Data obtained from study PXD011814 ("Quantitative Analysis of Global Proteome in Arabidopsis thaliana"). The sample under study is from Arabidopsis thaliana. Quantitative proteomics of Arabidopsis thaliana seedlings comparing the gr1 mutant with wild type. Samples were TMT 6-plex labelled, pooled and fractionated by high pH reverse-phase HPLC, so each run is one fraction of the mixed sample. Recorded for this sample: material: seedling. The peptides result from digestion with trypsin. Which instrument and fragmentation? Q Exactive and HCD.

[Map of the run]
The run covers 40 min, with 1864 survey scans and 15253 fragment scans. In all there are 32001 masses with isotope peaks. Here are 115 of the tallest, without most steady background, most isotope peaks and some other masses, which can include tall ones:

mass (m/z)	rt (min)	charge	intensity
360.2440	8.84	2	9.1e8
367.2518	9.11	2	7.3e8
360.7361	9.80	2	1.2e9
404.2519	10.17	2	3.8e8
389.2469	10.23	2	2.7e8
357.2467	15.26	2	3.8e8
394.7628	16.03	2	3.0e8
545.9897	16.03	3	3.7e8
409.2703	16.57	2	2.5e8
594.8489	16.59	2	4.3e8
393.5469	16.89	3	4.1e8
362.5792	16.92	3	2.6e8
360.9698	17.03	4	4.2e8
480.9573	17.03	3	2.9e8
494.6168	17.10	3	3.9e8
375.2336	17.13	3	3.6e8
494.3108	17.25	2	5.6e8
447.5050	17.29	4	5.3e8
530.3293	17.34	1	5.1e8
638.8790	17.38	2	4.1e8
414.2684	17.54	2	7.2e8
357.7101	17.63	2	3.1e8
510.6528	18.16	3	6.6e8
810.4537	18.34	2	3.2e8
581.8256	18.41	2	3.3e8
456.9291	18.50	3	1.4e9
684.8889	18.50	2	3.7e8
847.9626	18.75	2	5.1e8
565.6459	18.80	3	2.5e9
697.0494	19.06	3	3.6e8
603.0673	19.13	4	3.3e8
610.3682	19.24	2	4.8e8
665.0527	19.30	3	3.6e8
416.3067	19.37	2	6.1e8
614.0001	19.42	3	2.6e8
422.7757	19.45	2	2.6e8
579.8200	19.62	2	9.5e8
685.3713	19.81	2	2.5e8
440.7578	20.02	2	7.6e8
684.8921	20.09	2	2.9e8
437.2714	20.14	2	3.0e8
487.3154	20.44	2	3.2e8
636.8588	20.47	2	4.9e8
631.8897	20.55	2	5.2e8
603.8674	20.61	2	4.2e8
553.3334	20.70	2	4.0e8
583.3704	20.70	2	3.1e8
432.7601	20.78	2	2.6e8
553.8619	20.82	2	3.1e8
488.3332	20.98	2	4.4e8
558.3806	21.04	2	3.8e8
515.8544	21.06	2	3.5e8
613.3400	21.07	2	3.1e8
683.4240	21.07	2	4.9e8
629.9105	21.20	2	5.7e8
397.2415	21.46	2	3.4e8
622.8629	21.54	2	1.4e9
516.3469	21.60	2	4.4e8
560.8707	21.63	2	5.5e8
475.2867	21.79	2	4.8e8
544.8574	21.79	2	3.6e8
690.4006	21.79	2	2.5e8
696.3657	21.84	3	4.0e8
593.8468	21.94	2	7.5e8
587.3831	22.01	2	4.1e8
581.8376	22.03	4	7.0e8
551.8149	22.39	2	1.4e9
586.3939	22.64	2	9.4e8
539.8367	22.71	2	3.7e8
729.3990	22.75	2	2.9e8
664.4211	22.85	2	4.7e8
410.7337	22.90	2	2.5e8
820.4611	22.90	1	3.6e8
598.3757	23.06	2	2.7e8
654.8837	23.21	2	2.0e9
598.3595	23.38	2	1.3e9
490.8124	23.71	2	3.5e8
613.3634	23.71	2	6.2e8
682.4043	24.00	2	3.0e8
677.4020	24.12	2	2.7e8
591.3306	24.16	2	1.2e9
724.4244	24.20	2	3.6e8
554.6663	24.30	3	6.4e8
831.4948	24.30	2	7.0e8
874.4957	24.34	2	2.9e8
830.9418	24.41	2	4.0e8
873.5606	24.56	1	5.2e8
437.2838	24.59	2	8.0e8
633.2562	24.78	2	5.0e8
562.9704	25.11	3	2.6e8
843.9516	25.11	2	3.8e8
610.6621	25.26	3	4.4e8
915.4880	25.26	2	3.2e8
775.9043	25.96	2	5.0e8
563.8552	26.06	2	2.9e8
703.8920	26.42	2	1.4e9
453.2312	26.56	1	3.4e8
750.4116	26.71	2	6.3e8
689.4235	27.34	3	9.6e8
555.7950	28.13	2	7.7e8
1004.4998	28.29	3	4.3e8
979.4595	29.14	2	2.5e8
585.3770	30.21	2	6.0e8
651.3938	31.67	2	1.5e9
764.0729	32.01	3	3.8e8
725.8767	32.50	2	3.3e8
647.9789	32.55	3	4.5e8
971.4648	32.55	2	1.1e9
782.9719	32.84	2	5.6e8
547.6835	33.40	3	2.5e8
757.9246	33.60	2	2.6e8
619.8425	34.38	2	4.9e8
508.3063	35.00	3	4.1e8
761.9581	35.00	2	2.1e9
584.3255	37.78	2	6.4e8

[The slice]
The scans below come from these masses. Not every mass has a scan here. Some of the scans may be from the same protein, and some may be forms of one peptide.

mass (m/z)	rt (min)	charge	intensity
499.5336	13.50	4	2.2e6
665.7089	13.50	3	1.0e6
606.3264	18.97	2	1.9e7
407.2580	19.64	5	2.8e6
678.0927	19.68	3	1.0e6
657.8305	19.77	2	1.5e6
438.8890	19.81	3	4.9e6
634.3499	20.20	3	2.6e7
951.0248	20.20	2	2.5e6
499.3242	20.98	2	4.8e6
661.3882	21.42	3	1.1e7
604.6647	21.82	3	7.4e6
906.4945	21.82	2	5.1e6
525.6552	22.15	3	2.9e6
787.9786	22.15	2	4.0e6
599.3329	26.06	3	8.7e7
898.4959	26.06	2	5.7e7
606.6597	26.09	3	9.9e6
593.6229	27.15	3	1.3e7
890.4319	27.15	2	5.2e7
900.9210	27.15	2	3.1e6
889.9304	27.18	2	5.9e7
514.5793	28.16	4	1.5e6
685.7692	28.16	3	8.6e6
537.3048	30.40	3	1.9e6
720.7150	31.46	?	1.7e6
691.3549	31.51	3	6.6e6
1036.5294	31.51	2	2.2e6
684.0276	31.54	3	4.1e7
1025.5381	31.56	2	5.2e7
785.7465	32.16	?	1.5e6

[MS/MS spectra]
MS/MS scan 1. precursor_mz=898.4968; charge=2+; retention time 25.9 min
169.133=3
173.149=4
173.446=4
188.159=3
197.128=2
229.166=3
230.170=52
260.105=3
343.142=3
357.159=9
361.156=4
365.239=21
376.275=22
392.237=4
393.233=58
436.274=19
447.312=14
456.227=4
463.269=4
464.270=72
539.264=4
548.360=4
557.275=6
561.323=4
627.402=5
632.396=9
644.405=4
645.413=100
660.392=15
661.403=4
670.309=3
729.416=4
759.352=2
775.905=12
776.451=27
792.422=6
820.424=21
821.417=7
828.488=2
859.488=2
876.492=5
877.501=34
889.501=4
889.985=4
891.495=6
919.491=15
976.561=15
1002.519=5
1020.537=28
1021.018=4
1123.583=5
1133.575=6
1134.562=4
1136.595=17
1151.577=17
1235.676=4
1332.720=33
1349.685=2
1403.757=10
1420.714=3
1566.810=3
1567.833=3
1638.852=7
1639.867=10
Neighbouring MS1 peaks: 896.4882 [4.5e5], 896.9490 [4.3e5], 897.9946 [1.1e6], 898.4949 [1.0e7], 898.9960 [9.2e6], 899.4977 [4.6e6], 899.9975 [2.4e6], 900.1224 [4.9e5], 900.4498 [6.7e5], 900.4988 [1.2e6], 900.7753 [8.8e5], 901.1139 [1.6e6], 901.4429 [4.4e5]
Ranked matches:
1) [+229.1629]-YAPVC[+57.0215]VTMPTAK[+229.1629] (99%)
Source protein: a variant or close relative of Photosystem II 5 kDa protein, chloroplastic (PSBT, Q39195)
Assigned peaks: 645.41 y4, 464.27 b2, 393.23 b1, 230.17 whole tag, 877.50 y6, 1332.72 y10, 1020.54 b7, 776.45 y5, 376.28 y1, 365.24 a1, 820.42 b5, 436.27 a2, 1136.60 y8, 1151.58 b8, 976.56 y7, 660.39 b4, 919.49 b6, 447.31 y2, 1403.76 y11, 357.16 int. PVC[+57.0215], 632.40 a4, 792.42 a5, 891.50 a6, 1133.58 b8-H2O, 557.28 int. PVC[+57.0215]VT, 1002.52 b7-H2O, 627.40 y4-H2O, 1123.58 a8, 561.32 b3, 889.99 parent-NH3²⁺, 456.23 int. PVC[+57.0215]V, 548.36 y3, 361.16 int. C[+57.0215]VT, 1235.68 y9, 1420.71 b11, 169.13 int. PV-CO, 343.14 int. C[+57.0215]VT-H2O, 260.11 int. VC[+57.0215], 197.13 int. PV, 1349.69 b10, 859.49 y6-H2O

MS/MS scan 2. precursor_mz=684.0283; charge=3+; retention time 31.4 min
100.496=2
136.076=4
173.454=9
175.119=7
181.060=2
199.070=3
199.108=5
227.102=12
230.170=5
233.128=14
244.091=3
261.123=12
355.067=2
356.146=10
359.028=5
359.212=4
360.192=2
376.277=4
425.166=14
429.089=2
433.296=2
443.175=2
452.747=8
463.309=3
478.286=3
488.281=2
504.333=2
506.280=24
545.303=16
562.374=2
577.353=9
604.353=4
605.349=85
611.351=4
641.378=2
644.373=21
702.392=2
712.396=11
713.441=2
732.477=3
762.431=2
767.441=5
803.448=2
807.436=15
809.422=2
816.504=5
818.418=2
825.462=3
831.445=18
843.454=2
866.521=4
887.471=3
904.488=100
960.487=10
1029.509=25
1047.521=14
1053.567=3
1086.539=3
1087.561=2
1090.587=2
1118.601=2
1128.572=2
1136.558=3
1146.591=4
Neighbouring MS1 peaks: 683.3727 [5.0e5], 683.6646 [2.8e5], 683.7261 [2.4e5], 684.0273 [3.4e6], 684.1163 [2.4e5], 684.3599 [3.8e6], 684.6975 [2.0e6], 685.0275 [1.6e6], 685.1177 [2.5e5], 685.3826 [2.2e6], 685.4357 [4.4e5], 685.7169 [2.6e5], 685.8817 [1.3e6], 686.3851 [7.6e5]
Ranked matches:
1) [+229.1629]-EFVPEESVPYVGEALR (99%)
Source protein: Uroporphyrinogen decarboxylase 2, chloroplastic (HEME2, O22886)
Assigned peaks: 904.49 y8, 605.35 b3, 1029.51 b7-H2O, 506.28 b2, 644.37 y6, 831.45 b5, 545.30 y5, 807.44 y7, 1047.52 b7, 233.13 int. PY-CO, 261.12 int. PY, 227.10 int. PE, 356.15 int. PEE, 960.49 b6, 577.35 a3, 452.75 y8²⁺, 175.12 y1, 199.11 int. PE-CO, 230.17 whole tag, 136.08 imm(Y), 359.21 b1, 1146.59 b8, 478.29 a2, 360.19 int. VPY, 1090.59 y10, 1128.57 b8-H2O, 443.18 int. PEES, 488.28 y4, 803.45 a5

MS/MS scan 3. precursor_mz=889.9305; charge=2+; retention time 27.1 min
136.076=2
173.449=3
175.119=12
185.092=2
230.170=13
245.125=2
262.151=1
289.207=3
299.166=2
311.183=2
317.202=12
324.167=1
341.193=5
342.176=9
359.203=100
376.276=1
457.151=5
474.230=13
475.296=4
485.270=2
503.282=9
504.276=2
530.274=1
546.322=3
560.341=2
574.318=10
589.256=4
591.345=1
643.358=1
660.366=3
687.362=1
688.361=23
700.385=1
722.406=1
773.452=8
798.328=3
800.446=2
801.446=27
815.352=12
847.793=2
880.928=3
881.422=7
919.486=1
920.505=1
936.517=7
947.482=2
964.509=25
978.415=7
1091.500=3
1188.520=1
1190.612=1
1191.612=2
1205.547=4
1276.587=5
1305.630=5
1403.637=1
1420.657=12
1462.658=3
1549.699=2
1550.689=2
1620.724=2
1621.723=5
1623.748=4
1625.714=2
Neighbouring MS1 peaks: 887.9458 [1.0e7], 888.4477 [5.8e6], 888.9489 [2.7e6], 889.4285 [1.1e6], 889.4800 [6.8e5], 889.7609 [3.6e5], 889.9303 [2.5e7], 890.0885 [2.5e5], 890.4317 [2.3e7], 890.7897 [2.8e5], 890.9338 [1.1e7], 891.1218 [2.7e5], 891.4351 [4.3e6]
Ranked matches:
1) [+229.1629]-SWANLYPEDDPSR (99%)
Source protein: Methylenetetrahydrofolate reductase (NADH) 1 (MTHFR1, Q9SE60)
Assigned peaks: 359.20 y3, 801.45 b5, 964.51 b6, 688.36 b4, 474.23 y4, 230.17 whole tag, 175.12 y1, 815.35 y7, 1420.66 b10, 317.20 b1, 574.32 b3, 503.28 b2, 342.18 y3-NH3, 773.45 a5, 936.52 a6, 881.42 parent-NH3²⁺, 978.42 y8, 341.19 y3-H2O, 1305.63 b9, 1276.59 y11, 1205.55 y10, 589.26 y5, 798.33 y7-NH3, 289.21 a1, 1091.50 y9, 1462.66 y12, 660.37 a4, 546.32 a3, 880.93 parent-H2O²⁺, 947.48 b6-NH3, 245.13 y2-NH3, 485.27 b2-H2O, 136.08 imm(Y), 185.09 int. PS, 1191.61 b8+i, 1403.64 b10-NH3, 1190.61 b8, 1188.52 y10-NH3, 262.15 y2

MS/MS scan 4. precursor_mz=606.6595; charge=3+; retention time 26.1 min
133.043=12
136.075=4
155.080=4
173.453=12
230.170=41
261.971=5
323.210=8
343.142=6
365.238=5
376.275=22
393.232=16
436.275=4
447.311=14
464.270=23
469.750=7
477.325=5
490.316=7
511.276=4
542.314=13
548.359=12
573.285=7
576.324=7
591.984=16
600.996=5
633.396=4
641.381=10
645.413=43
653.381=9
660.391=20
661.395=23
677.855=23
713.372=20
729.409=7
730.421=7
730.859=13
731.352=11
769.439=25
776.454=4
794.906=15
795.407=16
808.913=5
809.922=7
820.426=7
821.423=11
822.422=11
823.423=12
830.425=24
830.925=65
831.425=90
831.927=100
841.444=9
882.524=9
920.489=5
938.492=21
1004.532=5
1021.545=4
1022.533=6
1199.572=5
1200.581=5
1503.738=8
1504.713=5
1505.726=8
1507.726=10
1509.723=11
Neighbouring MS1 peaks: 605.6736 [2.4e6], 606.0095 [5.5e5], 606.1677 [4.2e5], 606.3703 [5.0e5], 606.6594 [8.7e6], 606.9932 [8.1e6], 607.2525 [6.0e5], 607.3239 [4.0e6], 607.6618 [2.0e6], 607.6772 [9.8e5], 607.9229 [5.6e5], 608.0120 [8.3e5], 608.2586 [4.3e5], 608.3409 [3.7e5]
Ranked matches:
1) [+229.1629]-YAQVC[+47.9847]VTMPTAK[+229.1629] (80%)
Source protein: Photosystem II 5 kDa protein, chloroplastic (PSBT, Q39195), if the peptide is right
Assigned peaks: 645.41 y4, 230.17 whole tag, 464.27 b2, 376.28 y1, 713.37 y11²⁺, 393.23 b1, 447.31 y2, 548.36 y3, 323.21 y4²⁺, 365.24 a1, 436.28 a2, 136.08 imm(Y), 776.45 y5

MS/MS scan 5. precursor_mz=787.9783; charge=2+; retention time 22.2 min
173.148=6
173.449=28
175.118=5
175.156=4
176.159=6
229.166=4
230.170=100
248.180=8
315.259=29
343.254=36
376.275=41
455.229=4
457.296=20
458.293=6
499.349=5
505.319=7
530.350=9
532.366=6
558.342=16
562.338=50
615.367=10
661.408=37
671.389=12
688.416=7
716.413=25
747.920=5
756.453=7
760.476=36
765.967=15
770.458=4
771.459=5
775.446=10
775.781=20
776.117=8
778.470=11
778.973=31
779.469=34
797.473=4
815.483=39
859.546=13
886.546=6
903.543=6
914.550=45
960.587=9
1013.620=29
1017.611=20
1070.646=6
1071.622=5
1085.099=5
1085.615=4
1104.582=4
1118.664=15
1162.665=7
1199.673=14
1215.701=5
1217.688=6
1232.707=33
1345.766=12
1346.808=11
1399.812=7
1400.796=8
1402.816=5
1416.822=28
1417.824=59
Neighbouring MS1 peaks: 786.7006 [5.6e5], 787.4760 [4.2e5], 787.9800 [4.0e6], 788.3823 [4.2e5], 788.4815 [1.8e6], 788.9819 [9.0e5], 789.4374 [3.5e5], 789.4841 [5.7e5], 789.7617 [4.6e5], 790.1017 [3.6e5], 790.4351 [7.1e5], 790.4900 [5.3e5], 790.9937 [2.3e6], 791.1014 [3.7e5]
Ranked matches:
1) [+229.1629]-INTGTVVVGEK[+229.1629] (99%)
Source protein: Uncharacterized protein AT4g17720 (dl4895c, O23612)
Assigned peaks: 230.17 whole tag, 562.34 y3, 914.55 b7, 376.28 y1, 815.48 b6, 661.41 y4, 343.25 b1, 760.48 y5, 779.47 parent-NH3²⁺, 1232.71 y10, 778.97 parent-H2O²⁺, 1013.62 b8, 315.26 a1, 716.41 b5, 457.30 b2, 1017.61 y8, 558.34 b3, 1118.66 y9, 1199.67 b10, 859.55 y6, 615.37 b4, 530.35 a3, 960.59 y7, 505.32 y2, 688.42 a5, 1070.65 b9, 797.47 b6-H2O

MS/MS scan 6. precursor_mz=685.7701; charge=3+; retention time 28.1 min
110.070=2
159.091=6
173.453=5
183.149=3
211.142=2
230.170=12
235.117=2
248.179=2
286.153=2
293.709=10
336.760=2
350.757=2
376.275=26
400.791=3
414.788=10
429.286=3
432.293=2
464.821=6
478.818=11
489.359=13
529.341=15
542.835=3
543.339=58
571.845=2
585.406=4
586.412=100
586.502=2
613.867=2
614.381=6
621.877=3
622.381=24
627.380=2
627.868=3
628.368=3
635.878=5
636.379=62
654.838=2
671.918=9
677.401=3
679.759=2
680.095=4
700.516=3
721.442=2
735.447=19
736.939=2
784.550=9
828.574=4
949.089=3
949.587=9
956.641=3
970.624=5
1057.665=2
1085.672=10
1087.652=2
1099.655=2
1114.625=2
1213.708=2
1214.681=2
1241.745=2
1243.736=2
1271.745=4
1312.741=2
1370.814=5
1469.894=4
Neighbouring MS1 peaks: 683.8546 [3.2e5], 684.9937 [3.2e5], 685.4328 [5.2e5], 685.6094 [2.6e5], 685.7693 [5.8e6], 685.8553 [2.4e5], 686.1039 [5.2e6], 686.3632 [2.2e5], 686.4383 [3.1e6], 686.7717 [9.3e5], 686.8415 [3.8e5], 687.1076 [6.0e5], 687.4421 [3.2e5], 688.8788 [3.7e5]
Ranked matches:
1) [+229.1629]-K[+229.1629]LQQEWVVPLK[+229.1629] (99%)
Source protein: Methylenetetrahydrofolate reductase (NADH) 1 (MTHFR1, Q9SE60) (or a close relative)
Assigned peaks: 586.41 y3, 636.38 b6²⁺, 543.34 b5²⁺, 376.28 y1, 735.45 b8²⁺, 489.36 y2, 230.17 whole tag, 478.82 b4²⁺, 414.79 b3²⁺, 1085.67 b5, 293.71 y3²⁺, 784.55 y5, 159.09 imm(W), 1370.81 b7, 970.62 y6, 1271.75 b6, 1469.89 b8, 680.10 parent-NH3³⁺, 828.57 b3, 628.37 b6-NH3²⁺+i, 183.15 int. PL-CO, 700.52 b2, 677.40 b7-NH3²⁺, 627.87 b6-NH3²⁺, 679.76 parent-H2O³⁺, 286.15 int. WV, 350.76 b2²⁺, 211.14 int. PL, 627.38 b6-H2O²⁺

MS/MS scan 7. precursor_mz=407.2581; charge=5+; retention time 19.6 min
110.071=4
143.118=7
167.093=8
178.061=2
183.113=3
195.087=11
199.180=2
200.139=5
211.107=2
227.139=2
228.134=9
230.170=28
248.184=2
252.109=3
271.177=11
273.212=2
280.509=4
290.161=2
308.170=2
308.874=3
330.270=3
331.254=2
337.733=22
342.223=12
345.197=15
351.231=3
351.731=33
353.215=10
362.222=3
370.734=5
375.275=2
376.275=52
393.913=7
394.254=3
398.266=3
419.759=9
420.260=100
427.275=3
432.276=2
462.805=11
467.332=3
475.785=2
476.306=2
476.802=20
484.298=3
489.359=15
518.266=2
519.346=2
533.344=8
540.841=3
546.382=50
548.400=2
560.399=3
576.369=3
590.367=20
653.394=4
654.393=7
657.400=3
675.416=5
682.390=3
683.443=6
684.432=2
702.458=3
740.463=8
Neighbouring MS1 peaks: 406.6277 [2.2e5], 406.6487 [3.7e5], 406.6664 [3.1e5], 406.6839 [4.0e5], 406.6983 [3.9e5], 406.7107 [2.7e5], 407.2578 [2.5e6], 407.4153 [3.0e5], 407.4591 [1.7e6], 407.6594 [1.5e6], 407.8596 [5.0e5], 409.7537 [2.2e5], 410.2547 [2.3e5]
Ranked matches:
1) [+229.1629]-DK[+229.1629]HILNLGHGIK[+229.1629] (99%)
Source protein: Uroporphyrinogen decarboxylase 2, chloroplastic (HEME2, O22886)
Assigned peaks: 420.26 b3²⁺, 376.28 y1, 546.38 y3, 351.73 b2²⁺, 230.17 whole tag, 476.80 b4²⁺, 590.37 b6²⁺, 489.36 y2, 345.20 b1, 342.22 y4²⁺, 195.09 int. GH, 228.13 int. LN, 740.46 y5, 533.34 b5²⁺, 167.09 int. GH-CO, 393.91 b6³⁺, 683.44 y4, 200.14 int. LN-CO, 675.42 b8²⁺, 370.73 y5²⁺, 280.51 b3³⁺, 110.07 imm(H), 702.46 b2, 657.40 y10-NH3²⁺, 362.22 y5-NH3²⁺, 484.30 y7²⁺, 252.11 int. GHG, 540.84 y8²⁺, 427.28 y6²⁺, 308.17 int. LGH, 475.79 y7-NH3²⁺

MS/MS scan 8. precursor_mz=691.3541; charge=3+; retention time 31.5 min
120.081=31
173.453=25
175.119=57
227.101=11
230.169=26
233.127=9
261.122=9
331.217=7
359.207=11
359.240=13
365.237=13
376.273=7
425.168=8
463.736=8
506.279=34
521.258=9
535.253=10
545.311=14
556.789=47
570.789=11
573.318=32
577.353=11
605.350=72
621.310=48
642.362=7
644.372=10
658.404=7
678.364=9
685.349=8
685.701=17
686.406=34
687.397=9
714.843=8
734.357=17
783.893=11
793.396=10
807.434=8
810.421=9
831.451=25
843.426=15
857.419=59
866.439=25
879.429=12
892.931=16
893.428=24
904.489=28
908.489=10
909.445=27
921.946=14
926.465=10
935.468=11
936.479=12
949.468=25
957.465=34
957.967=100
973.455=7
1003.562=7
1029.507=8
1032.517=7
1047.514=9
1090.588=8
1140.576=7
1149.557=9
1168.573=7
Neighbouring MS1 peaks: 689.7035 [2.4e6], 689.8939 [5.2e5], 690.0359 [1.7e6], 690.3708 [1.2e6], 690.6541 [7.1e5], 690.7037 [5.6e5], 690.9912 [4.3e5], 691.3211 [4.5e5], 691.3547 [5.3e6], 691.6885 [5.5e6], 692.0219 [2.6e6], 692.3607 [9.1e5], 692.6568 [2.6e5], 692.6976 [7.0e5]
Relative to scan 2, this peptide measures about 21.98 Da heavier. The peaks in common include that scan's b3, b5, y1, y5, y6, y7, y8 and y10. Moved by the same mass: scan 2's b8 to 1168.57.
Ranked matches:
1) [+229.1629]-EFVPEESVPYVGEALR + a sodium ion in place of a proton (+21.982 Da) (site open) (90%)
Source protein: Uroporphyrinogen decarboxylase 2, chloroplastic (HEME2, O22886)
Assigned peaks: 605.35 b3, 857.42 y15²⁺, 175.12 y1, 621.31 y11²⁺, 506.28 b2, 120.08 imm(F), 904.49 y8, 230.17 whole tag, 831.45 b5, 734.36 y13²⁺, 545.31 y5, 359.24 y3, 577.35 a3, 359.21 b1, 227.10 int. PE, 783.89 y14²⁺, 644.37 y6, 261.12 int. PY, 233.13 int. PY-CO, 685.35 parent-H2O³⁺, 1090.59 y10, 807.43 y7, 331.22 a1, 1140.58 a8, 1003.56 y9, 1168.57 b8

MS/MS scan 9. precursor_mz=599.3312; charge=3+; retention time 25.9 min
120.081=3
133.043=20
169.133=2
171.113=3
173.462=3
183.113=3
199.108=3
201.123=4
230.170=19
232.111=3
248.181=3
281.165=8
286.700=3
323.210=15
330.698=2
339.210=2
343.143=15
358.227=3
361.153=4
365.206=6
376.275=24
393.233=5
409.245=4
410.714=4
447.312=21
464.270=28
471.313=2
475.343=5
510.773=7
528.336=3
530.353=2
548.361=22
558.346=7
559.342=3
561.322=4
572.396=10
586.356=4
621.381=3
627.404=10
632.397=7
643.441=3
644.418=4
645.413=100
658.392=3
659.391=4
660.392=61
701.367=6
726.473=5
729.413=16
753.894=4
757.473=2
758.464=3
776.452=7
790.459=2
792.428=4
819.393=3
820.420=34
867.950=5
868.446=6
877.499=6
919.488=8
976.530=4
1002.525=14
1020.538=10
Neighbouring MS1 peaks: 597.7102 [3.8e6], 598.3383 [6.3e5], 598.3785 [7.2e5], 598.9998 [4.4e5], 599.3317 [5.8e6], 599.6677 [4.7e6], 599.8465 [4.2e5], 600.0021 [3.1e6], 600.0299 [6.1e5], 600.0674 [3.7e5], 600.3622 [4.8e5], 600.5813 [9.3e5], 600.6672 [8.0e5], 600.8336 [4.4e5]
Same neutral mass as scan 1, at another charge and at about the same time. The peaks in common include scan 1's b6, b7, y1, y2, y3, y4, y5 and y6.
Ranked matches:
1) [+229.1629]-YAPVC[+57.0215]VTMPTAK[+229.1629] (99%)
Source protein: a variant or close relative of Photosystem II 5 kDa protein, chloroplastic (PSBT, Q39195)
Assigned peaks: 645.41 y4, 660.39 b4, 820.42 b5, 464.27 b2, 376.28 y1, 548.36 y3, 447.31 y2, 133.04 imm(C(cam)), 230.17 whole tag, 323.21 y4²⁺, 343.14 int. C[+57.0215]VT-H2O, 1002.53 b7-H2O, 1020.54 b7, 627.40 y4-H2O, 919.49 b6, 776.45 y5, 632.40 a4, 877.50 y6, 393.23 b1, 561.32 b3, 201.12 int. VT, 361.15 int. C[+57.0215]VT, 792.43 a5, 199.11 int. PT, 171.11 int. PT-CO, 183.11 int. VT-H2O, 530.35 y3-H2O

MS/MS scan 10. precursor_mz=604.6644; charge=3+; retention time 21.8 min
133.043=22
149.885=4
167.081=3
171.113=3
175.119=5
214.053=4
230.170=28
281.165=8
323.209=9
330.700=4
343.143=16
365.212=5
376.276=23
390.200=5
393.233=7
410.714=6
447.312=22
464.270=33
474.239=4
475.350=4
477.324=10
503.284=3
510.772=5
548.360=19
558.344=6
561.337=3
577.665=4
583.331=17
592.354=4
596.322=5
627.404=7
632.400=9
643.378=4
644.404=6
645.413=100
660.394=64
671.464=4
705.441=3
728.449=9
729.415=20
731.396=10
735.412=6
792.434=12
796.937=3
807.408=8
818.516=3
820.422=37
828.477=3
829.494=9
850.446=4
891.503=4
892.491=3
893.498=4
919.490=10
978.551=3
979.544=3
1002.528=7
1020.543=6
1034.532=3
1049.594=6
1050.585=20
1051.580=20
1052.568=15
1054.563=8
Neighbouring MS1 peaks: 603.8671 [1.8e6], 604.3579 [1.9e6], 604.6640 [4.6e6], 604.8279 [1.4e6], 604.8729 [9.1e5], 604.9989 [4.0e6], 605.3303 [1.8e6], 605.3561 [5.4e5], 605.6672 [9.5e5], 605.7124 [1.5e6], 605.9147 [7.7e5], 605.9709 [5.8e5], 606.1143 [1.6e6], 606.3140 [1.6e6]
Against scan 1, the neutral mass is about 15.99 Da heavier. Recurring here: scan 1's b4, b5, b6, b7, y1, y2, y3 and y4. Shifted by that mass: that scan's y6 to 893.50.
Ranked matches:
1) [+229.1629]-YAPVC[+57.0215]VTM[+15.9949]PTAK[+229.1629] (99%)
Source protein: a variant or close relative of Photosystem II 5 kDa protein, chloroplastic (PSBT, Q39195)
Assigned peaks: 645.41 y4, 660.39 b4, 820.42 b5, 464.27 b2, 230.17 whole tag, 376.28 y1, 447.31 y2, 133.04 imm(C(cam)), 548.36 y3, 583.33 parent-CH4SO³⁺, 919.49 b6, 323.21 y4²⁺, 829.49 y6-CH4SO, 632.40 a4, 728.45 y5-CH4SO, 1002.53 b7-H2O, 393.23 b1, 627.40 y4-H2O, 1020.54 b7, 893.50 y6

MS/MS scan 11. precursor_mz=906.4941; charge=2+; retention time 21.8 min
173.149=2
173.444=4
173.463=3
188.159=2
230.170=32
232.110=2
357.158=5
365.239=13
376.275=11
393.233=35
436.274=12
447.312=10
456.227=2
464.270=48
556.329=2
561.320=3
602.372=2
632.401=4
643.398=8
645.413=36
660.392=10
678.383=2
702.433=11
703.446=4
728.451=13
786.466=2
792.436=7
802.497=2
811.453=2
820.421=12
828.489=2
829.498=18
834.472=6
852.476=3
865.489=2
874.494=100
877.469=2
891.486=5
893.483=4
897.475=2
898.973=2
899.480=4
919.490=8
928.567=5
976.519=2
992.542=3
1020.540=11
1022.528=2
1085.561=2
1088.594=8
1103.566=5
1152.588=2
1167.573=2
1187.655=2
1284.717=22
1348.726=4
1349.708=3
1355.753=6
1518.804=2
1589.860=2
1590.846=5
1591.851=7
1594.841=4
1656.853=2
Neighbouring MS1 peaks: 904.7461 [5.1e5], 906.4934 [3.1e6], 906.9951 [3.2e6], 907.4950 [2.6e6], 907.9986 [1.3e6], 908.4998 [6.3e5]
Same neutral mass as scan 10, at another charge and at about the same time. Shared peaks include that scan's b2, b4, b5, b6, b7, y1, y2 and y4.
Ranked matches:
1) [+229.1629]-YAPVC[+57.0215]VTM[+15.9949]PTAK[+229.1629] (99%)
Source protein: a variant or close relative of Photosystem II 5 kDa protein, chloroplastic (PSBT, Q39195)
Assigned peaks: 874.49 parent-CH4SO²⁺, 464.27 b2, 645.41 y4, 393.23 b1, 230.17 whole tag, 1284.72 y10-CH4SO, 829.50 y6-CH4SO, 365.24 a1, 728.45 y5-CH4SO, 436.27 a2, 820.42 b5, 376.28 y1, 1020.54 b7, 660.39 b4, 447.31 y2, 1088.59 y8-CH4SO, 919.49 b6, 1355.75 y11-CH4SO, 357.16 int. PVC[+57.0215], 928.57 y7-CH4SO, 1348.73 y10, 992.54 a7, 561.32 b3, 1152.59 y8, 1187.66 y9-CH4SO, 1167.57 b8, 456.23 int. PVC[+57.0215]V

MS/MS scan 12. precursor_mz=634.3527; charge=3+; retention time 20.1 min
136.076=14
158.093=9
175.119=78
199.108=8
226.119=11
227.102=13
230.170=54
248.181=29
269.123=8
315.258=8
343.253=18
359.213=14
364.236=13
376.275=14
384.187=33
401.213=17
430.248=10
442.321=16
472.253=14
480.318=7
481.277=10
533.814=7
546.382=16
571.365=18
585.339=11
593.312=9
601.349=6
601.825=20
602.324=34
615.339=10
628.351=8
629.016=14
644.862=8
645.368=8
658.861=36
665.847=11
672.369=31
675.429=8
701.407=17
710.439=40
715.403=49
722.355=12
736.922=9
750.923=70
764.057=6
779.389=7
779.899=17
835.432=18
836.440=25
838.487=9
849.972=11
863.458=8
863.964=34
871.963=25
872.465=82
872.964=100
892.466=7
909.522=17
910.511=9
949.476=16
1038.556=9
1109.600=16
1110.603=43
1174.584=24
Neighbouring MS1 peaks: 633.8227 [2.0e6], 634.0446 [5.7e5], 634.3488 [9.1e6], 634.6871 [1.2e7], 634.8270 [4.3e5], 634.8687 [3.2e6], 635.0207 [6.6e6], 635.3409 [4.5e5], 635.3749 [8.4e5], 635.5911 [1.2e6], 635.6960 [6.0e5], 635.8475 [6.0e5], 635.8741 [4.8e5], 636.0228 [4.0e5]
Ranked matches:
1) [+229.1629]-LVERPQNYSLAPER (99%)
Source protein: Coatomer subunit beta-1 (At4g31480, Q9SV21) (or a close relative)
Assigned peaks: 175.12 y1, 750.92 b11²⁺, 230.17 whole tag, 715.40 b10²⁺, 710.44 b4-NH3, 658.86 b9²⁺, 863.96 b13²⁺, 384.19 y3-NH3, 672.37 y6, 1174.58 y10, 571.37 b3, 835.43 y7, 343.25 b1, 401.21 y3, 779.90 y13²⁺, 949.48 y8, 442.32 b2, 472.25 y4, 136.08 imm(Y), 364.24 b4²⁺, 227.10 int. PE, 665.85 y11²⁺, 585.34 y5, 226.12 int. PQ, 615.34 b8²⁺, 158.09 y1-NH3, 628.35 parent-H2O³⁺, 199.11 int. PE-CO, 315.26 a1, 533.81 b7²⁺

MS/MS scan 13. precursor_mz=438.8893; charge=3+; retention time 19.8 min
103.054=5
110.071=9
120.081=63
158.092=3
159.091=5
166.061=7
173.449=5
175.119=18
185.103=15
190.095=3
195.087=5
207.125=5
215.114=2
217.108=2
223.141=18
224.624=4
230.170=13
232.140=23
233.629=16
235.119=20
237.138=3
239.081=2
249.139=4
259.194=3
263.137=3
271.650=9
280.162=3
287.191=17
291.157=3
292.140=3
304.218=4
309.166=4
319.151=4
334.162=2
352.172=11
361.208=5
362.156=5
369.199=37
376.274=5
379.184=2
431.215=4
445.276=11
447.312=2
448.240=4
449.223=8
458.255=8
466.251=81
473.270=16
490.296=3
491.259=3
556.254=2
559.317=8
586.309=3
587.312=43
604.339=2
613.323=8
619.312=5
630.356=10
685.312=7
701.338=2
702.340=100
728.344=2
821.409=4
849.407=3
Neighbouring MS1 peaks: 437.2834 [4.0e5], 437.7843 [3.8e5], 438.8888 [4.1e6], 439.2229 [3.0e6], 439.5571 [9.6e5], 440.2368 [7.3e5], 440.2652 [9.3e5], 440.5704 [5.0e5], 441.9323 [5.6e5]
Ranked matches:
1) [+229.1629]-GWNDFPHGR (99%)
Source protein: Methylenetetrahydrofolate reductase (NADH) 1 (MTHFR1, Q9SE60)
Assigned peaks: 702.34 b4, 466.25 y4, 120.08 imm(F), 587.31 b3, 369.20 y3, 232.14 y2, 235.12 int. PH, 175.12 y1, 287.19 b1, 233.63 y4²⁺, 473.27 b2, 185.10 y3²⁺, 230.17 whole tag, 445.28 a2, 352.17 y3-NH3, 110.07 imm(H), 449.22 y4-NH3, 559.32 a3, 613.32 y5, 685.31 b4-NH3, 159.09 imm(W), 195.09 int. HG, 207.13 int. PH-CO, 448.24 y4-H2O, 821.41 a5, 849.41 b5, 259.19 a1, 158.09 y1-NH3, 292.14 int. PHG, 728.34 y6, 215.11 y2-NH3

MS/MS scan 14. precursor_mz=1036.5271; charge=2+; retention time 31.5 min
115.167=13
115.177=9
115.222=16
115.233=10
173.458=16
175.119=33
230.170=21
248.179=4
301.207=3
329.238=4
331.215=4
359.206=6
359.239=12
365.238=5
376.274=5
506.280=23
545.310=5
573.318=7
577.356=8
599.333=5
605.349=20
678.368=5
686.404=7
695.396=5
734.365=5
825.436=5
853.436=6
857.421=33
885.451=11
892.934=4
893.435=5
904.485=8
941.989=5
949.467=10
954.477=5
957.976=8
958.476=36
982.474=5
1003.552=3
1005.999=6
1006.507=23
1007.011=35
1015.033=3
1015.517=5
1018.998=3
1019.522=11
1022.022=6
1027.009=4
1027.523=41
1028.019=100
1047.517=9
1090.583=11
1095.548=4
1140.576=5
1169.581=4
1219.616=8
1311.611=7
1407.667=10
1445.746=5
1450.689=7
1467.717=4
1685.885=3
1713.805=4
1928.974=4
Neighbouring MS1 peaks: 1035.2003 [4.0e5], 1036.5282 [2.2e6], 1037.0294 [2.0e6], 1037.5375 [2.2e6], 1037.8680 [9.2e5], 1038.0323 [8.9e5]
The same neutral mass as scan 8, in a different charge state and at about the same time. A modification may sit on another residue here, which would move the fragments between the two sites. The peaks in common include scan 8's y1, y3, y5, y8, y9, y10, y13²⁺ and y15²⁺.
Ranked matches:
1) [+229.1629]-EFVPEESVPYVGEALR with a sodium ion in place of a proton (+21.982 Da) (unlocalised) (90%)
Source protein: Uroporphyrinogen decarboxylase 2, chloroplastic (HEME2, O22886)
Assigned peaks: 1028.02 parent-NH3²⁺, 1027.52 parent-H2O²⁺, 857.42 y15²⁺, 175.12 y1, 506.28 b2, 230.17 whole tag, 605.35 b3, 359.24 y3, 1090.58 y10, 1219.62 y11, 904.49 y8, 577.36 a3, 1450.69 y13-NH3, 853.44 b5, 359.21 b1, 982.47 b6, 734.37 y13²⁺, 545.31 y5, 954.48 a6, 1467.72 y13, 1713.81 b13, 331.22 a1, 1003.55 y9

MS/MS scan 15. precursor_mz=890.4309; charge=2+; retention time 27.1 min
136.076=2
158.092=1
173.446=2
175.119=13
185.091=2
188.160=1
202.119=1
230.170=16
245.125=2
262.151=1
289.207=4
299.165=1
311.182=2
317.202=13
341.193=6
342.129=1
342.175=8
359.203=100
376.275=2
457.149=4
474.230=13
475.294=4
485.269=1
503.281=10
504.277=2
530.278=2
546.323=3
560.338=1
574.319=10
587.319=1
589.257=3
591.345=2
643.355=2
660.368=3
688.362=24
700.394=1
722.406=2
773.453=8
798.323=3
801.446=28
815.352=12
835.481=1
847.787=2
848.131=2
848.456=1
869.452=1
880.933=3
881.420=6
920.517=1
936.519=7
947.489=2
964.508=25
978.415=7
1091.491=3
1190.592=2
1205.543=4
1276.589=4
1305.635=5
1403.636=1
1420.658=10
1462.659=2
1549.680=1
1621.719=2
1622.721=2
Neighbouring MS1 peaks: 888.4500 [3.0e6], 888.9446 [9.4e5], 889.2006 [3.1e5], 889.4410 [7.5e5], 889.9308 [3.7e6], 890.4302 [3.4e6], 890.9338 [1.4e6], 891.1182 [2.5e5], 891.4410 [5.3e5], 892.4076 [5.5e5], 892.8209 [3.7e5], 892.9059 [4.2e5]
Ranked matches:
1) [+229.1629]-SWANLYPEDDPSR as its M+1 isotope (99%)
Source protein: Methylenetetrahydrofolate reductase (NADH) 1 (MTHFR1, Q9SE60)
Assigned peaks: 359.20 y3, 801.45 b5, 964.51 b6, 688.36 b4, 230.17 whole tag, 175.12 y1, 474.23 y4, 317.20 b1, 815.35 y7, 574.32 b3, 1420.66 b10, 503.28 b2, 342.18 y3-NH3, 773.45 a5, 978.42 y8, 936.52 a6, 881.42 parent-NH3²⁺, 341.19 y3-H2O, 1305.64 b9, 1276.59 y11, 1205.54 y10, 289.21 a1, 589.26 y5, 798.32 y7-NH3, 660.37 a4, 880.93 parent-H2O²⁺, 1091.49 y9, 546.32 a3, 1462.66 y12, 245.13 y2-NH3, 947.49 b6-NH3, 136.08 imm(Y), 185.09 int. PS, 1403.64 b10-NH3, 262.15 y2, 342.13 int. PED, 158.09 y1-NH3, 485.27 b2-H2O

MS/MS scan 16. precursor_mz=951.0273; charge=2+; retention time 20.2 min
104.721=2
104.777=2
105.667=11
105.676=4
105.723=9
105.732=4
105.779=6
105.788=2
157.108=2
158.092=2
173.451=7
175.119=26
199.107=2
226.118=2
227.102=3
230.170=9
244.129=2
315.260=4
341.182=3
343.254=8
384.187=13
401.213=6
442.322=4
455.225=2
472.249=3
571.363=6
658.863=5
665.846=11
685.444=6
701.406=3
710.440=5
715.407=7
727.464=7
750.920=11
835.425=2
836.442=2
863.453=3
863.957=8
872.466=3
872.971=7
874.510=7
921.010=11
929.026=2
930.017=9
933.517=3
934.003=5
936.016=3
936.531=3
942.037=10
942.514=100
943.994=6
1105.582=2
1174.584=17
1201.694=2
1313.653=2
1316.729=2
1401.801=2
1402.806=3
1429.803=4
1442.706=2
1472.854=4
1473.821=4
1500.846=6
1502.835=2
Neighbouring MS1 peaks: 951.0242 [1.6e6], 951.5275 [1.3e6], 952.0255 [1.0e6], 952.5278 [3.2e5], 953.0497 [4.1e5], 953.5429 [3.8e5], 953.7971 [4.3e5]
Same neutral mass as scan 12, at another charge and at about the same time. Recurring here: that scan's b11²⁺, b13²⁺, y1, y3, y4, y7, y10 and y11²⁺.
Ranked matches:
1) [+229.1629]-LVERPQNYSLAPER (99%)
Source protein: Coatomer subunit beta-1 (At4g31480, Q9SV21) (or a close relative)
Assigned peaks: 942.51 parent-NH3²⁺, 175.12 y1, 1174.58 y10, 384.19 y3-NH3, 750.92 b11²⁺, 665.85 y11²⁺, 942.04 parent-H2O²⁺, 230.17 whole tag, 343.25 b1, 863.96 b13²⁺, 727.46 b4, 715.41 b10²⁺, 401.21 y3, 571.36 b3, 1500.85 b11, 658.86 b9²⁺, 710.44 b4-NH3, 442.32 b2, 315.26 a1, 1429.80 b10, 227.10 int. PE, 472.25 y4, 1402.81 a10+i, 455.23 y4-NH3, 1401.80 a10, 835.43 y7, 1316.73 b9, 158.09 y1-NH3, 199.11 int. PE-CO, 1313.65 y11-NH3, 226.12 int. PQ, 1442.71 y12-NH3, 157.11 y1-H2O

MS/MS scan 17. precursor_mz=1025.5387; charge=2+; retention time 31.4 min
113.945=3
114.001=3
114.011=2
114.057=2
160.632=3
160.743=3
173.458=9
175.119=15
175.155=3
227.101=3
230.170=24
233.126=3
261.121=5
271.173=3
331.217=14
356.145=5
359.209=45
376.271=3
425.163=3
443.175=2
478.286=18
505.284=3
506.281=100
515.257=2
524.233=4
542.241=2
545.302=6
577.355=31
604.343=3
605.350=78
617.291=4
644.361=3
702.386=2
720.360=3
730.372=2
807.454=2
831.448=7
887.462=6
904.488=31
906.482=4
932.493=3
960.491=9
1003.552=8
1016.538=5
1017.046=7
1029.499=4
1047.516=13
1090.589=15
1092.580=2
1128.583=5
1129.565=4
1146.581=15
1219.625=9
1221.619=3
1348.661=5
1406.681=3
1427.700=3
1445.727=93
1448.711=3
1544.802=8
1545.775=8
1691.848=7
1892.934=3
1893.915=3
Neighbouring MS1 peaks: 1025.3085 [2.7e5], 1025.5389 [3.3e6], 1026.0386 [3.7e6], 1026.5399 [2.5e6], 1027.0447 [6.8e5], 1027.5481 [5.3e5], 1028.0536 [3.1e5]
The same neutral mass as scan 2, in a different charge state and at about the same time. Shared peaks include that scan's b6, b7, b8, y1, y5, y6, y8 and y10.
Ranked matches:
1) [+229.1629]-EFVPEESVPYVGEALR (99%)
Source protein: Uroporphyrinogen decarboxylase 2, chloroplastic (HEME2, O22886)
Assigned peaks: 506.28 b2, 1445.73 y13, 605.35 b3, 359.21 b1, 577.36 a3, 904.49 y8, 230.17 whole tag, 478.29 a2, 1090.59 y10, 1146.58 b8, 175.12 y1, 331.22 a1, 1047.52 b7, 960.49 b6, 1219.63 y11, 1544.80 y14, 1003.55 y9, 1017.05 parent-H2O²⁺+i, 831.45 b5, 1691.85 b13, 887.46 y8-NH3, 545.30 y5, 1128.58 b8-H2O, 356.15 int. PEE, 1016.54 parent-H2O²⁺, 1348.66 y12, 261.12 int. PY, 1029.50 b7-H2O, 617.29 int. PYVGEA, 233.13 int. PY-CO, 227.10 int. PE, 1427.70 y13-H2O, 1406.68 b10, 271.17 y2-NH3, 644.36 y6, 932.49 a6, 443.18 int. PEES

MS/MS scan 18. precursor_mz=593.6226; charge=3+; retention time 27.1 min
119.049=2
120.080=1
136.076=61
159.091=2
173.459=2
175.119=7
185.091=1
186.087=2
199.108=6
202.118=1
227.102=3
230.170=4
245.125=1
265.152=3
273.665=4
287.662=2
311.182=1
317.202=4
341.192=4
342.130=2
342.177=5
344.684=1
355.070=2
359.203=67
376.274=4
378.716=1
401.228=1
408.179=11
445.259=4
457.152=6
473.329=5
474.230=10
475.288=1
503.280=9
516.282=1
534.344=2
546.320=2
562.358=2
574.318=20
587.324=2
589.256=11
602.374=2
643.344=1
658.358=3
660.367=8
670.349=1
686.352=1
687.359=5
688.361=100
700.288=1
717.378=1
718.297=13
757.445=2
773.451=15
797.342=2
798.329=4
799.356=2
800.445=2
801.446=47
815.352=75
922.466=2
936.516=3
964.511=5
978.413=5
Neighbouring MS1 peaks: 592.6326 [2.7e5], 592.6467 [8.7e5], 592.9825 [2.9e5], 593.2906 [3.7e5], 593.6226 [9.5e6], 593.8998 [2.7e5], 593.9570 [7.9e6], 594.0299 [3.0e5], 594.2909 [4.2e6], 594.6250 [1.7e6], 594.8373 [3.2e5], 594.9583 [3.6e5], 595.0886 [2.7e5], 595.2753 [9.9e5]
The same neutral mass as scan 3, at another charge and at about the same time. Shared peaks include scan 3's b5, b6, y1, y3, y4, y5, y7 and y8.
Ranked matches:
1) [+229.1629]-SWANLYPEDDPSR (99%)
Source protein: Methylenetetrahydrofolate reductase (NADH) 1 (MTHFR1, Q9SE60)
Assigned peaks: 688.36 b4, 815.35 y7, 359.20 y3, 136.08 imm(Y), 801.45 b5, 574.32 b3, 773.45 a5, 718.30 y6, 408.18 y7²⁺, 589.26 y5, 474.23 y4, 503.28 b2, 660.37 a4, 175.12 y1, 199.11 int. PE-CO, 964.51 b6, 978.41 y8, 342.18 y3-NH3, 230.17 whole tag, 317.20 b1, 798.33 y7-NH3, 341.19 y3-H2O, 227.10 int. PE, 936.52 a6, 159.09 imm(W), 546.32 a3, 342.13 int. PED, 797.34 y7-H2O, 186.09 int. AN, 245.13 y2-NH3, 670.35 b4-H2O, 185.09 int. PS, 475.29 a2, 700.29 y6-H2O

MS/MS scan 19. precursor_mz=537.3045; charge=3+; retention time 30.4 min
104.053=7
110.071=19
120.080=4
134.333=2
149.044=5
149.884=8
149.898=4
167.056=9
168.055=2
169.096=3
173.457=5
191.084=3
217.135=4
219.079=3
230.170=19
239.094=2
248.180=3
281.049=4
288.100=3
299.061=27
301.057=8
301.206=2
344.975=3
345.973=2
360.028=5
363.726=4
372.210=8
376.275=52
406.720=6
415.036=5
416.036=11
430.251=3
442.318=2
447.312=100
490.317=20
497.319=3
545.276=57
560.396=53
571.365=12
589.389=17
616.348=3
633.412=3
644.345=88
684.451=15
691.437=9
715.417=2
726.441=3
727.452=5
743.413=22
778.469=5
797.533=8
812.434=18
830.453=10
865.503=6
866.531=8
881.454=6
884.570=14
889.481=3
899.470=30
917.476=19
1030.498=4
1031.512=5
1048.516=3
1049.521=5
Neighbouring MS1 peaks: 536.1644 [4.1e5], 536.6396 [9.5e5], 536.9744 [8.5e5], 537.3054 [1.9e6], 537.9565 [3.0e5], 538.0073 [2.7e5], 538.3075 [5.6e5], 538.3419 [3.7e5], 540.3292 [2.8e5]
Ranked matches:
1) [+229.1629]-AEDVVSSMLAK[+229.1629] as its M+2 isotope (90%)
Source protein: Uncharacterized protein AT4g17720 (dl4895c, O23612)
Assigned peaks: 447.31 y2, 644.35 b4, 545.28 b3, 560.40 y3, 376.28 y1, 899.47 b7-H2O, 743.41 b5, 230.17 whole tag, 917.48 b7, 812.43 b6-H2O, 691.44 y4, 104.05 imm(M), 865.50 y6, 778.47 y5, 1049.52 b8+i, 1030.50 b8-H2O, 219.08 int. SM, 1048.52 b8, 889.48 a7, 616.35 a4, 430.25 b2, 191.08 int. SM-CO, 715.42 a5, 301.21 b1

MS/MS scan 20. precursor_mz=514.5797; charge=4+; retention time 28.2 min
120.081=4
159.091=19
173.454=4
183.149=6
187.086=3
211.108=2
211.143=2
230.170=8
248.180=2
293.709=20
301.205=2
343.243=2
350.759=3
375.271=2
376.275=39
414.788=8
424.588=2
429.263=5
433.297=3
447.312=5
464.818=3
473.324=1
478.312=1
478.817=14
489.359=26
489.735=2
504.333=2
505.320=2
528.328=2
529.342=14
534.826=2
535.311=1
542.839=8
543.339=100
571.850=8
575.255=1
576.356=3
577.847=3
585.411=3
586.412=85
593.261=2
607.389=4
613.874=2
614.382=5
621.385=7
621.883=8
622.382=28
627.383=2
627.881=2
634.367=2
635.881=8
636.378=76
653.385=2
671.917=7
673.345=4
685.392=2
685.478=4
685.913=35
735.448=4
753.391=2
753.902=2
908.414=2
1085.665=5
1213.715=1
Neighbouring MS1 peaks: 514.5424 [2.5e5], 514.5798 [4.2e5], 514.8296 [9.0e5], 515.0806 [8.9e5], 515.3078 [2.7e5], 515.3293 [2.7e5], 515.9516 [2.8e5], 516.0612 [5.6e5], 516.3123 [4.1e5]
The same neutral mass as scan 6, in a different charge state and at about the same time. Recurring here: scan 6's b5, b5²⁺, b6²⁺, b8²⁺, y1, y2, y3 and y3²⁺.
Ranked matches:
1) [+229.1629]-K[+229.1629]LQQEWVVPLK[+229.1629] (99%)
Source protein: Methylenetetrahydrofolate reductase (NADH) 1 (MTHFR1, Q9SE60) (or a close relative)
Assigned peaks: 543.34 b5²⁺, 586.41 y3, 636.38 b6²⁺, 376.28 y1, 685.91 b7²⁺, 489.36 y2, 293.71 y3²⁺, 159.09 imm(W), 478.82 b4²⁺, 414.79 b3²⁺, 230.17 whole tag, 183.15 int. PL-CO, 1085.67 b5, 685.48 y4, 735.45 b8²⁺, 350.76 b2²⁺, 534.83 b5-NH3²⁺, 211.14 int. PL, 343.24 y4²⁺

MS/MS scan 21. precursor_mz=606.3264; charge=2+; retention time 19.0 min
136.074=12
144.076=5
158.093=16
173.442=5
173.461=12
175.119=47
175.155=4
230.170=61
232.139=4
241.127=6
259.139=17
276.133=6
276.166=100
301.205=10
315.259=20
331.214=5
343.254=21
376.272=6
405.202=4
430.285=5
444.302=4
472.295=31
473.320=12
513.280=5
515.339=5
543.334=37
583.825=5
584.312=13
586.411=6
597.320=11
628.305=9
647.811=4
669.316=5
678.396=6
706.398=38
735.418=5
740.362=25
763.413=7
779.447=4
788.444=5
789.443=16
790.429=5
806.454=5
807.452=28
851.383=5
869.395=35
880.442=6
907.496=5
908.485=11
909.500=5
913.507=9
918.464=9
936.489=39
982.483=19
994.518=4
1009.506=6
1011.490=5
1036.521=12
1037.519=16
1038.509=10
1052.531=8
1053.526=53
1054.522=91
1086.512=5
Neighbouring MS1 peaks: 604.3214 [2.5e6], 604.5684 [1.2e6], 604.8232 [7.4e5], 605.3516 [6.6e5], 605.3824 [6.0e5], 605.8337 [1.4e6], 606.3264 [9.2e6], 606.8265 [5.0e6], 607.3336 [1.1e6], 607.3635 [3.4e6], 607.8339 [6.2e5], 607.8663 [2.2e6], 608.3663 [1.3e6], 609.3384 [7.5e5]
Ranked matches:
1) [+229.1629]-IEAYTETR (99%)
Source protein: hypothetical protein (AT9943_LOCUS13666, A0A7G2ET13)
Assigned peaks: 276.17 y2, 230.17 whole tag, 175.12 y1, 936.49 b6, 706.40 b4, 543.33 b3, 869.40 y7, 472.30 b2, 807.45 b5, 740.36 y6, 343.25 b1, 315.26 a1, 259.14 y2-NH3, 789.44 b5-H2O, 1037.52 b7, 158.09 y1-NH3, 136.07 imm(Y), 597.32 parent-H2O²⁺, 918.46 b6-H2O, 669.32 y5, 515.34 a3, 851.38 y7-H2O, 405.20 y3, 779.45 a5, 444.30 a2

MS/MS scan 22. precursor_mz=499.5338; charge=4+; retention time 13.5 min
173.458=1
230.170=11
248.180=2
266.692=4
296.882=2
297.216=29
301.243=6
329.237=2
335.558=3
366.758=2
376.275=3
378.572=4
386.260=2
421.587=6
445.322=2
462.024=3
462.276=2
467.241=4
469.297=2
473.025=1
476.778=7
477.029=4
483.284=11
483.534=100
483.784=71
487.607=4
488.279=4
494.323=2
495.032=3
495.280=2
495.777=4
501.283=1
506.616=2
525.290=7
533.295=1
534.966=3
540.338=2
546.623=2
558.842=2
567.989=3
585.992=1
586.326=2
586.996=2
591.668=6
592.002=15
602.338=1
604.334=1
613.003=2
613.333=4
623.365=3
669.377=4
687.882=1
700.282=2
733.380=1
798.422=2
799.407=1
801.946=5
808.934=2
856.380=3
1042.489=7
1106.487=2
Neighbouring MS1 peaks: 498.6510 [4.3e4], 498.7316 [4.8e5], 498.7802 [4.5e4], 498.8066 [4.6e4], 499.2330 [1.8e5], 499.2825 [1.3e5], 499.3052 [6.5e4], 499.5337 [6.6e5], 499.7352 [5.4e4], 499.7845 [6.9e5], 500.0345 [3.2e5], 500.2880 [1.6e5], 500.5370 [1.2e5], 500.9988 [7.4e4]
Ranked matches:
1) [+229.1629]-VGM[+15.9949]AEEEDK[+229.1629]RK[+229.1629] (99%)
Source protein: Uncharacterized protein AT4g17720 (dl4895c, O23612)
Assigned peaks: 483.53 parent-CH4SO⁴⁺, 483.78 parent-CH4SO⁴⁺+i, 297.22 y3³⁺, 230.17 whole tag, 1042.49 b8-CH4SO, 421.59 y6³⁺, 301.24 a1, 669.38 b5-CH4SO, 266.69 y2²⁺, 378.57 y5³⁺, 488.28 y8³⁺, 495.03 parent-H2O⁴⁺, 623.37 y6-NH3²⁺, 335.56 y4³⁺, 376.28 y1, 558.84 y5-NH3²⁺, 586.33 b4-H2O, 495.28 parent-NH3⁴⁺, 798.42 b6-CH4SO, 386.26 b2, 540.34 b4-CH4SO, 469.30 b3-CH4SO, 494.32 y4-NH3²⁺, 445.32 y3²⁺, 329.24 b1, 1106.49 b8, 533.30 b3, 602.34 int. EDK[+229.1629], 604.33 b4, 687.88 y7-NH3²⁺, 733.38 b5

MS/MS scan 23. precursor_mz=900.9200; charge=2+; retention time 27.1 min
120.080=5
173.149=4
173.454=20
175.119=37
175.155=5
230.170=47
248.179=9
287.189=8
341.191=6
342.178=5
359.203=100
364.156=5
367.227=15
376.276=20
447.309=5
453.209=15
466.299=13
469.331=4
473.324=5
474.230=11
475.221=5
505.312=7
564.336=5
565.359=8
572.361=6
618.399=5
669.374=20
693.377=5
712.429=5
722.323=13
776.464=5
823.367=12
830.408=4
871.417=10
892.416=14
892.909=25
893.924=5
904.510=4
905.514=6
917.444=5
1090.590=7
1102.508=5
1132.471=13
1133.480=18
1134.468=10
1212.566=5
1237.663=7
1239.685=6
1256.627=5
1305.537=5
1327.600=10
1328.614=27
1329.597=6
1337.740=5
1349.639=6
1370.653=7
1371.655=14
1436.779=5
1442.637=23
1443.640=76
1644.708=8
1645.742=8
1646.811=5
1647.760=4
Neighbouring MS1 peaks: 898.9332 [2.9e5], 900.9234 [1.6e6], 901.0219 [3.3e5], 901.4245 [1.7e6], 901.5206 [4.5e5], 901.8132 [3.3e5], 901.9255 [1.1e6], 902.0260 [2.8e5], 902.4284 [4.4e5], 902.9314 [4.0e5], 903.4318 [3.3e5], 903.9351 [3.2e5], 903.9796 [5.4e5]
Ranked matches:
1) [+229.1629]-SWANLYPEDDPSR with a sodium ion in place of a proton (+21.982 Da); the site is not settled (40%)
Source protein: Methylenetetrahydrofolate reductase (NADH) 1 (MTHFR1, Q9SE60), if the peptide is right
Assigned peaks: 359.20 y3, 230.17 whole tag, 175.12 y1, 1442.64 b10, 474.23 y4, 1327.60 b9, 341.19 y3-H2O, 342.18 y3-NH3

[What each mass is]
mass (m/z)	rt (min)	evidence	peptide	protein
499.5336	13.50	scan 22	[+229.1629]-VGM[+15.9949]AEEEDK[+229.1629]RK[+229.1629]	Uncharacterized protein AT4g17720 (O23612)
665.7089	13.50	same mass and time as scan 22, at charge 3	[+229.1629]-VGM[+15.9949]AEEEDK[+229.1629]RK[+229.1629]	Uncharacterized protein AT4g17720 (O23612)
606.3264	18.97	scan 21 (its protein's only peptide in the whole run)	[+229.1629]-IEAYTETR	hypothetical protein (A0A7G2ET13) (rests on one peptide)
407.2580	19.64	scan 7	[+229.1629]-DK[+229.1629]HILNLGHGIK[+229.1629]	HEME2
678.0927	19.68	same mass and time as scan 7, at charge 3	[+229.1629]-DK[+229.1629]HILNLGHGIK[+229.1629]	HEME2
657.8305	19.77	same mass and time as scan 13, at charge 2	[+229.1629]-GWNDFPHGR	MTHFR1
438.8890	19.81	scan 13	[+229.1629]-GWNDFPHGR	MTHFR1
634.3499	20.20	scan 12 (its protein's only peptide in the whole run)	[+229.1629]-LVERPQNYSLAPER	At4g31480 (or a close relative) (rests on one peptide)
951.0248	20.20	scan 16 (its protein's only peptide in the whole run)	[+229.1629]-LVERPQNYSLAPER	At4g31480 (or a close relative) (rests on one peptide)
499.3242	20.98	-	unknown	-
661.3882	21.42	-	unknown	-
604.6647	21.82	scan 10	[+229.1629]-YAPVC[+57.0215]VTM[+15.9949]PTAK[+229.1629]	a variant or close relative of PSBT
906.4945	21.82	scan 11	[+229.1629]-YAPVC[+57.0215]VTM[+15.9949]PTAK[+229.1629]	a variant or close relative of PSBT
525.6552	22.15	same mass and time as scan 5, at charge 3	[+229.1629]-INTGTVVVGEK[+229.1629]	Uncharacterized protein AT4g17720 (O23612)
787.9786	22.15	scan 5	[+229.1629]-INTGTVVVGEK[+229.1629]	Uncharacterized protein AT4g17720 (O23612)
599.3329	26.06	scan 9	[+229.1629]-YAPVC[+57.0215]VTMPTAK[+229.1629]	a variant or close relative of PSBT
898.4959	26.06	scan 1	[+229.1629]-YAPVC[+57.0215]VTMPTAK[+229.1629]	a variant or close relative of PSBT
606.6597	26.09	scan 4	[+229.1629]-YAQVC[+47.9847]VTMPTAK[+229.1629] (uncertain)	PSBT, if the peptide is right
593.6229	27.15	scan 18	[+229.1629]-SWANLYPEDDPSR	MTHFR1
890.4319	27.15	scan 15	[+229.1629]-SWANLYPEDDPSR as its M+1 isotope	MTHFR1
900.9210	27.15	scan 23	[+229.1629]-SWANLYPEDDPSR, carrying a sodium ion in place of a proton (+21.982 Da) at an undetermined site (only a guess)	MTHFR1, if the peptide is right
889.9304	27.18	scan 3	[+229.1629]-SWANLYPEDDPSR	MTHFR1
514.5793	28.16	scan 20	[+229.1629]-K[+229.1629]LQQEWVVPLK[+229.1629]	MTHFR1 (or a close relative)
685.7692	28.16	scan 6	[+229.1629]-K[+229.1629]LQQEWVVPLK[+229.1629]	MTHFR1 (or a close relative)
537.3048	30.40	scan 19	[+229.1629]-AEDVVSSMLAK[+229.1629] as its M+2 isotope	Uncharacterized protein AT4g17720 (O23612)
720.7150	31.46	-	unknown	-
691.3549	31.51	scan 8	[+229.1629]-EFVPEESVPYVGEALR with a sodium ion in place of a proton (+21.982 Da) (unlocalised)	HEME2
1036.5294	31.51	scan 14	[+229.1629]-EFVPEESVPYVGEALR plus a sodium ion in place of a proton (+21.982 Da), site not determined	HEME2
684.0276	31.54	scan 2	[+229.1629]-EFVPEESVPYVGEALR	HEME2
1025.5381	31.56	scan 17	[+229.1629]-EFVPEESVPYVGEALR	HEME2
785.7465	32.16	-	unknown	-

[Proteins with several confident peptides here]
- Scans 2, 7, 8, 14 and 17: 2 peptides of Uroporphyrinogen decarboxylase 2, chloroplastic (HEME2, O22886). These scans cover residues 161-176 and 363-374 of its 394 residues.
- Scans 3, 6, 13, 15, 18 and 20: 3 peptides of Methylenetetrahydrofolate reductase (NADH) 1 (MTHFR1, Q9SE60). These scans cover residues 345-353, 379-389 and 550-562 of its 592 residues. 1 of the peptides could also come from a close relative. Scan 23 may belong here too.
- Scans 5, 19 and 22: 3 peptides of Uncharacterized protein AT4g17720 (dl4895c, O23612). These scans cover residues 116-126, 168-178 and 245-255 of its 321 residues.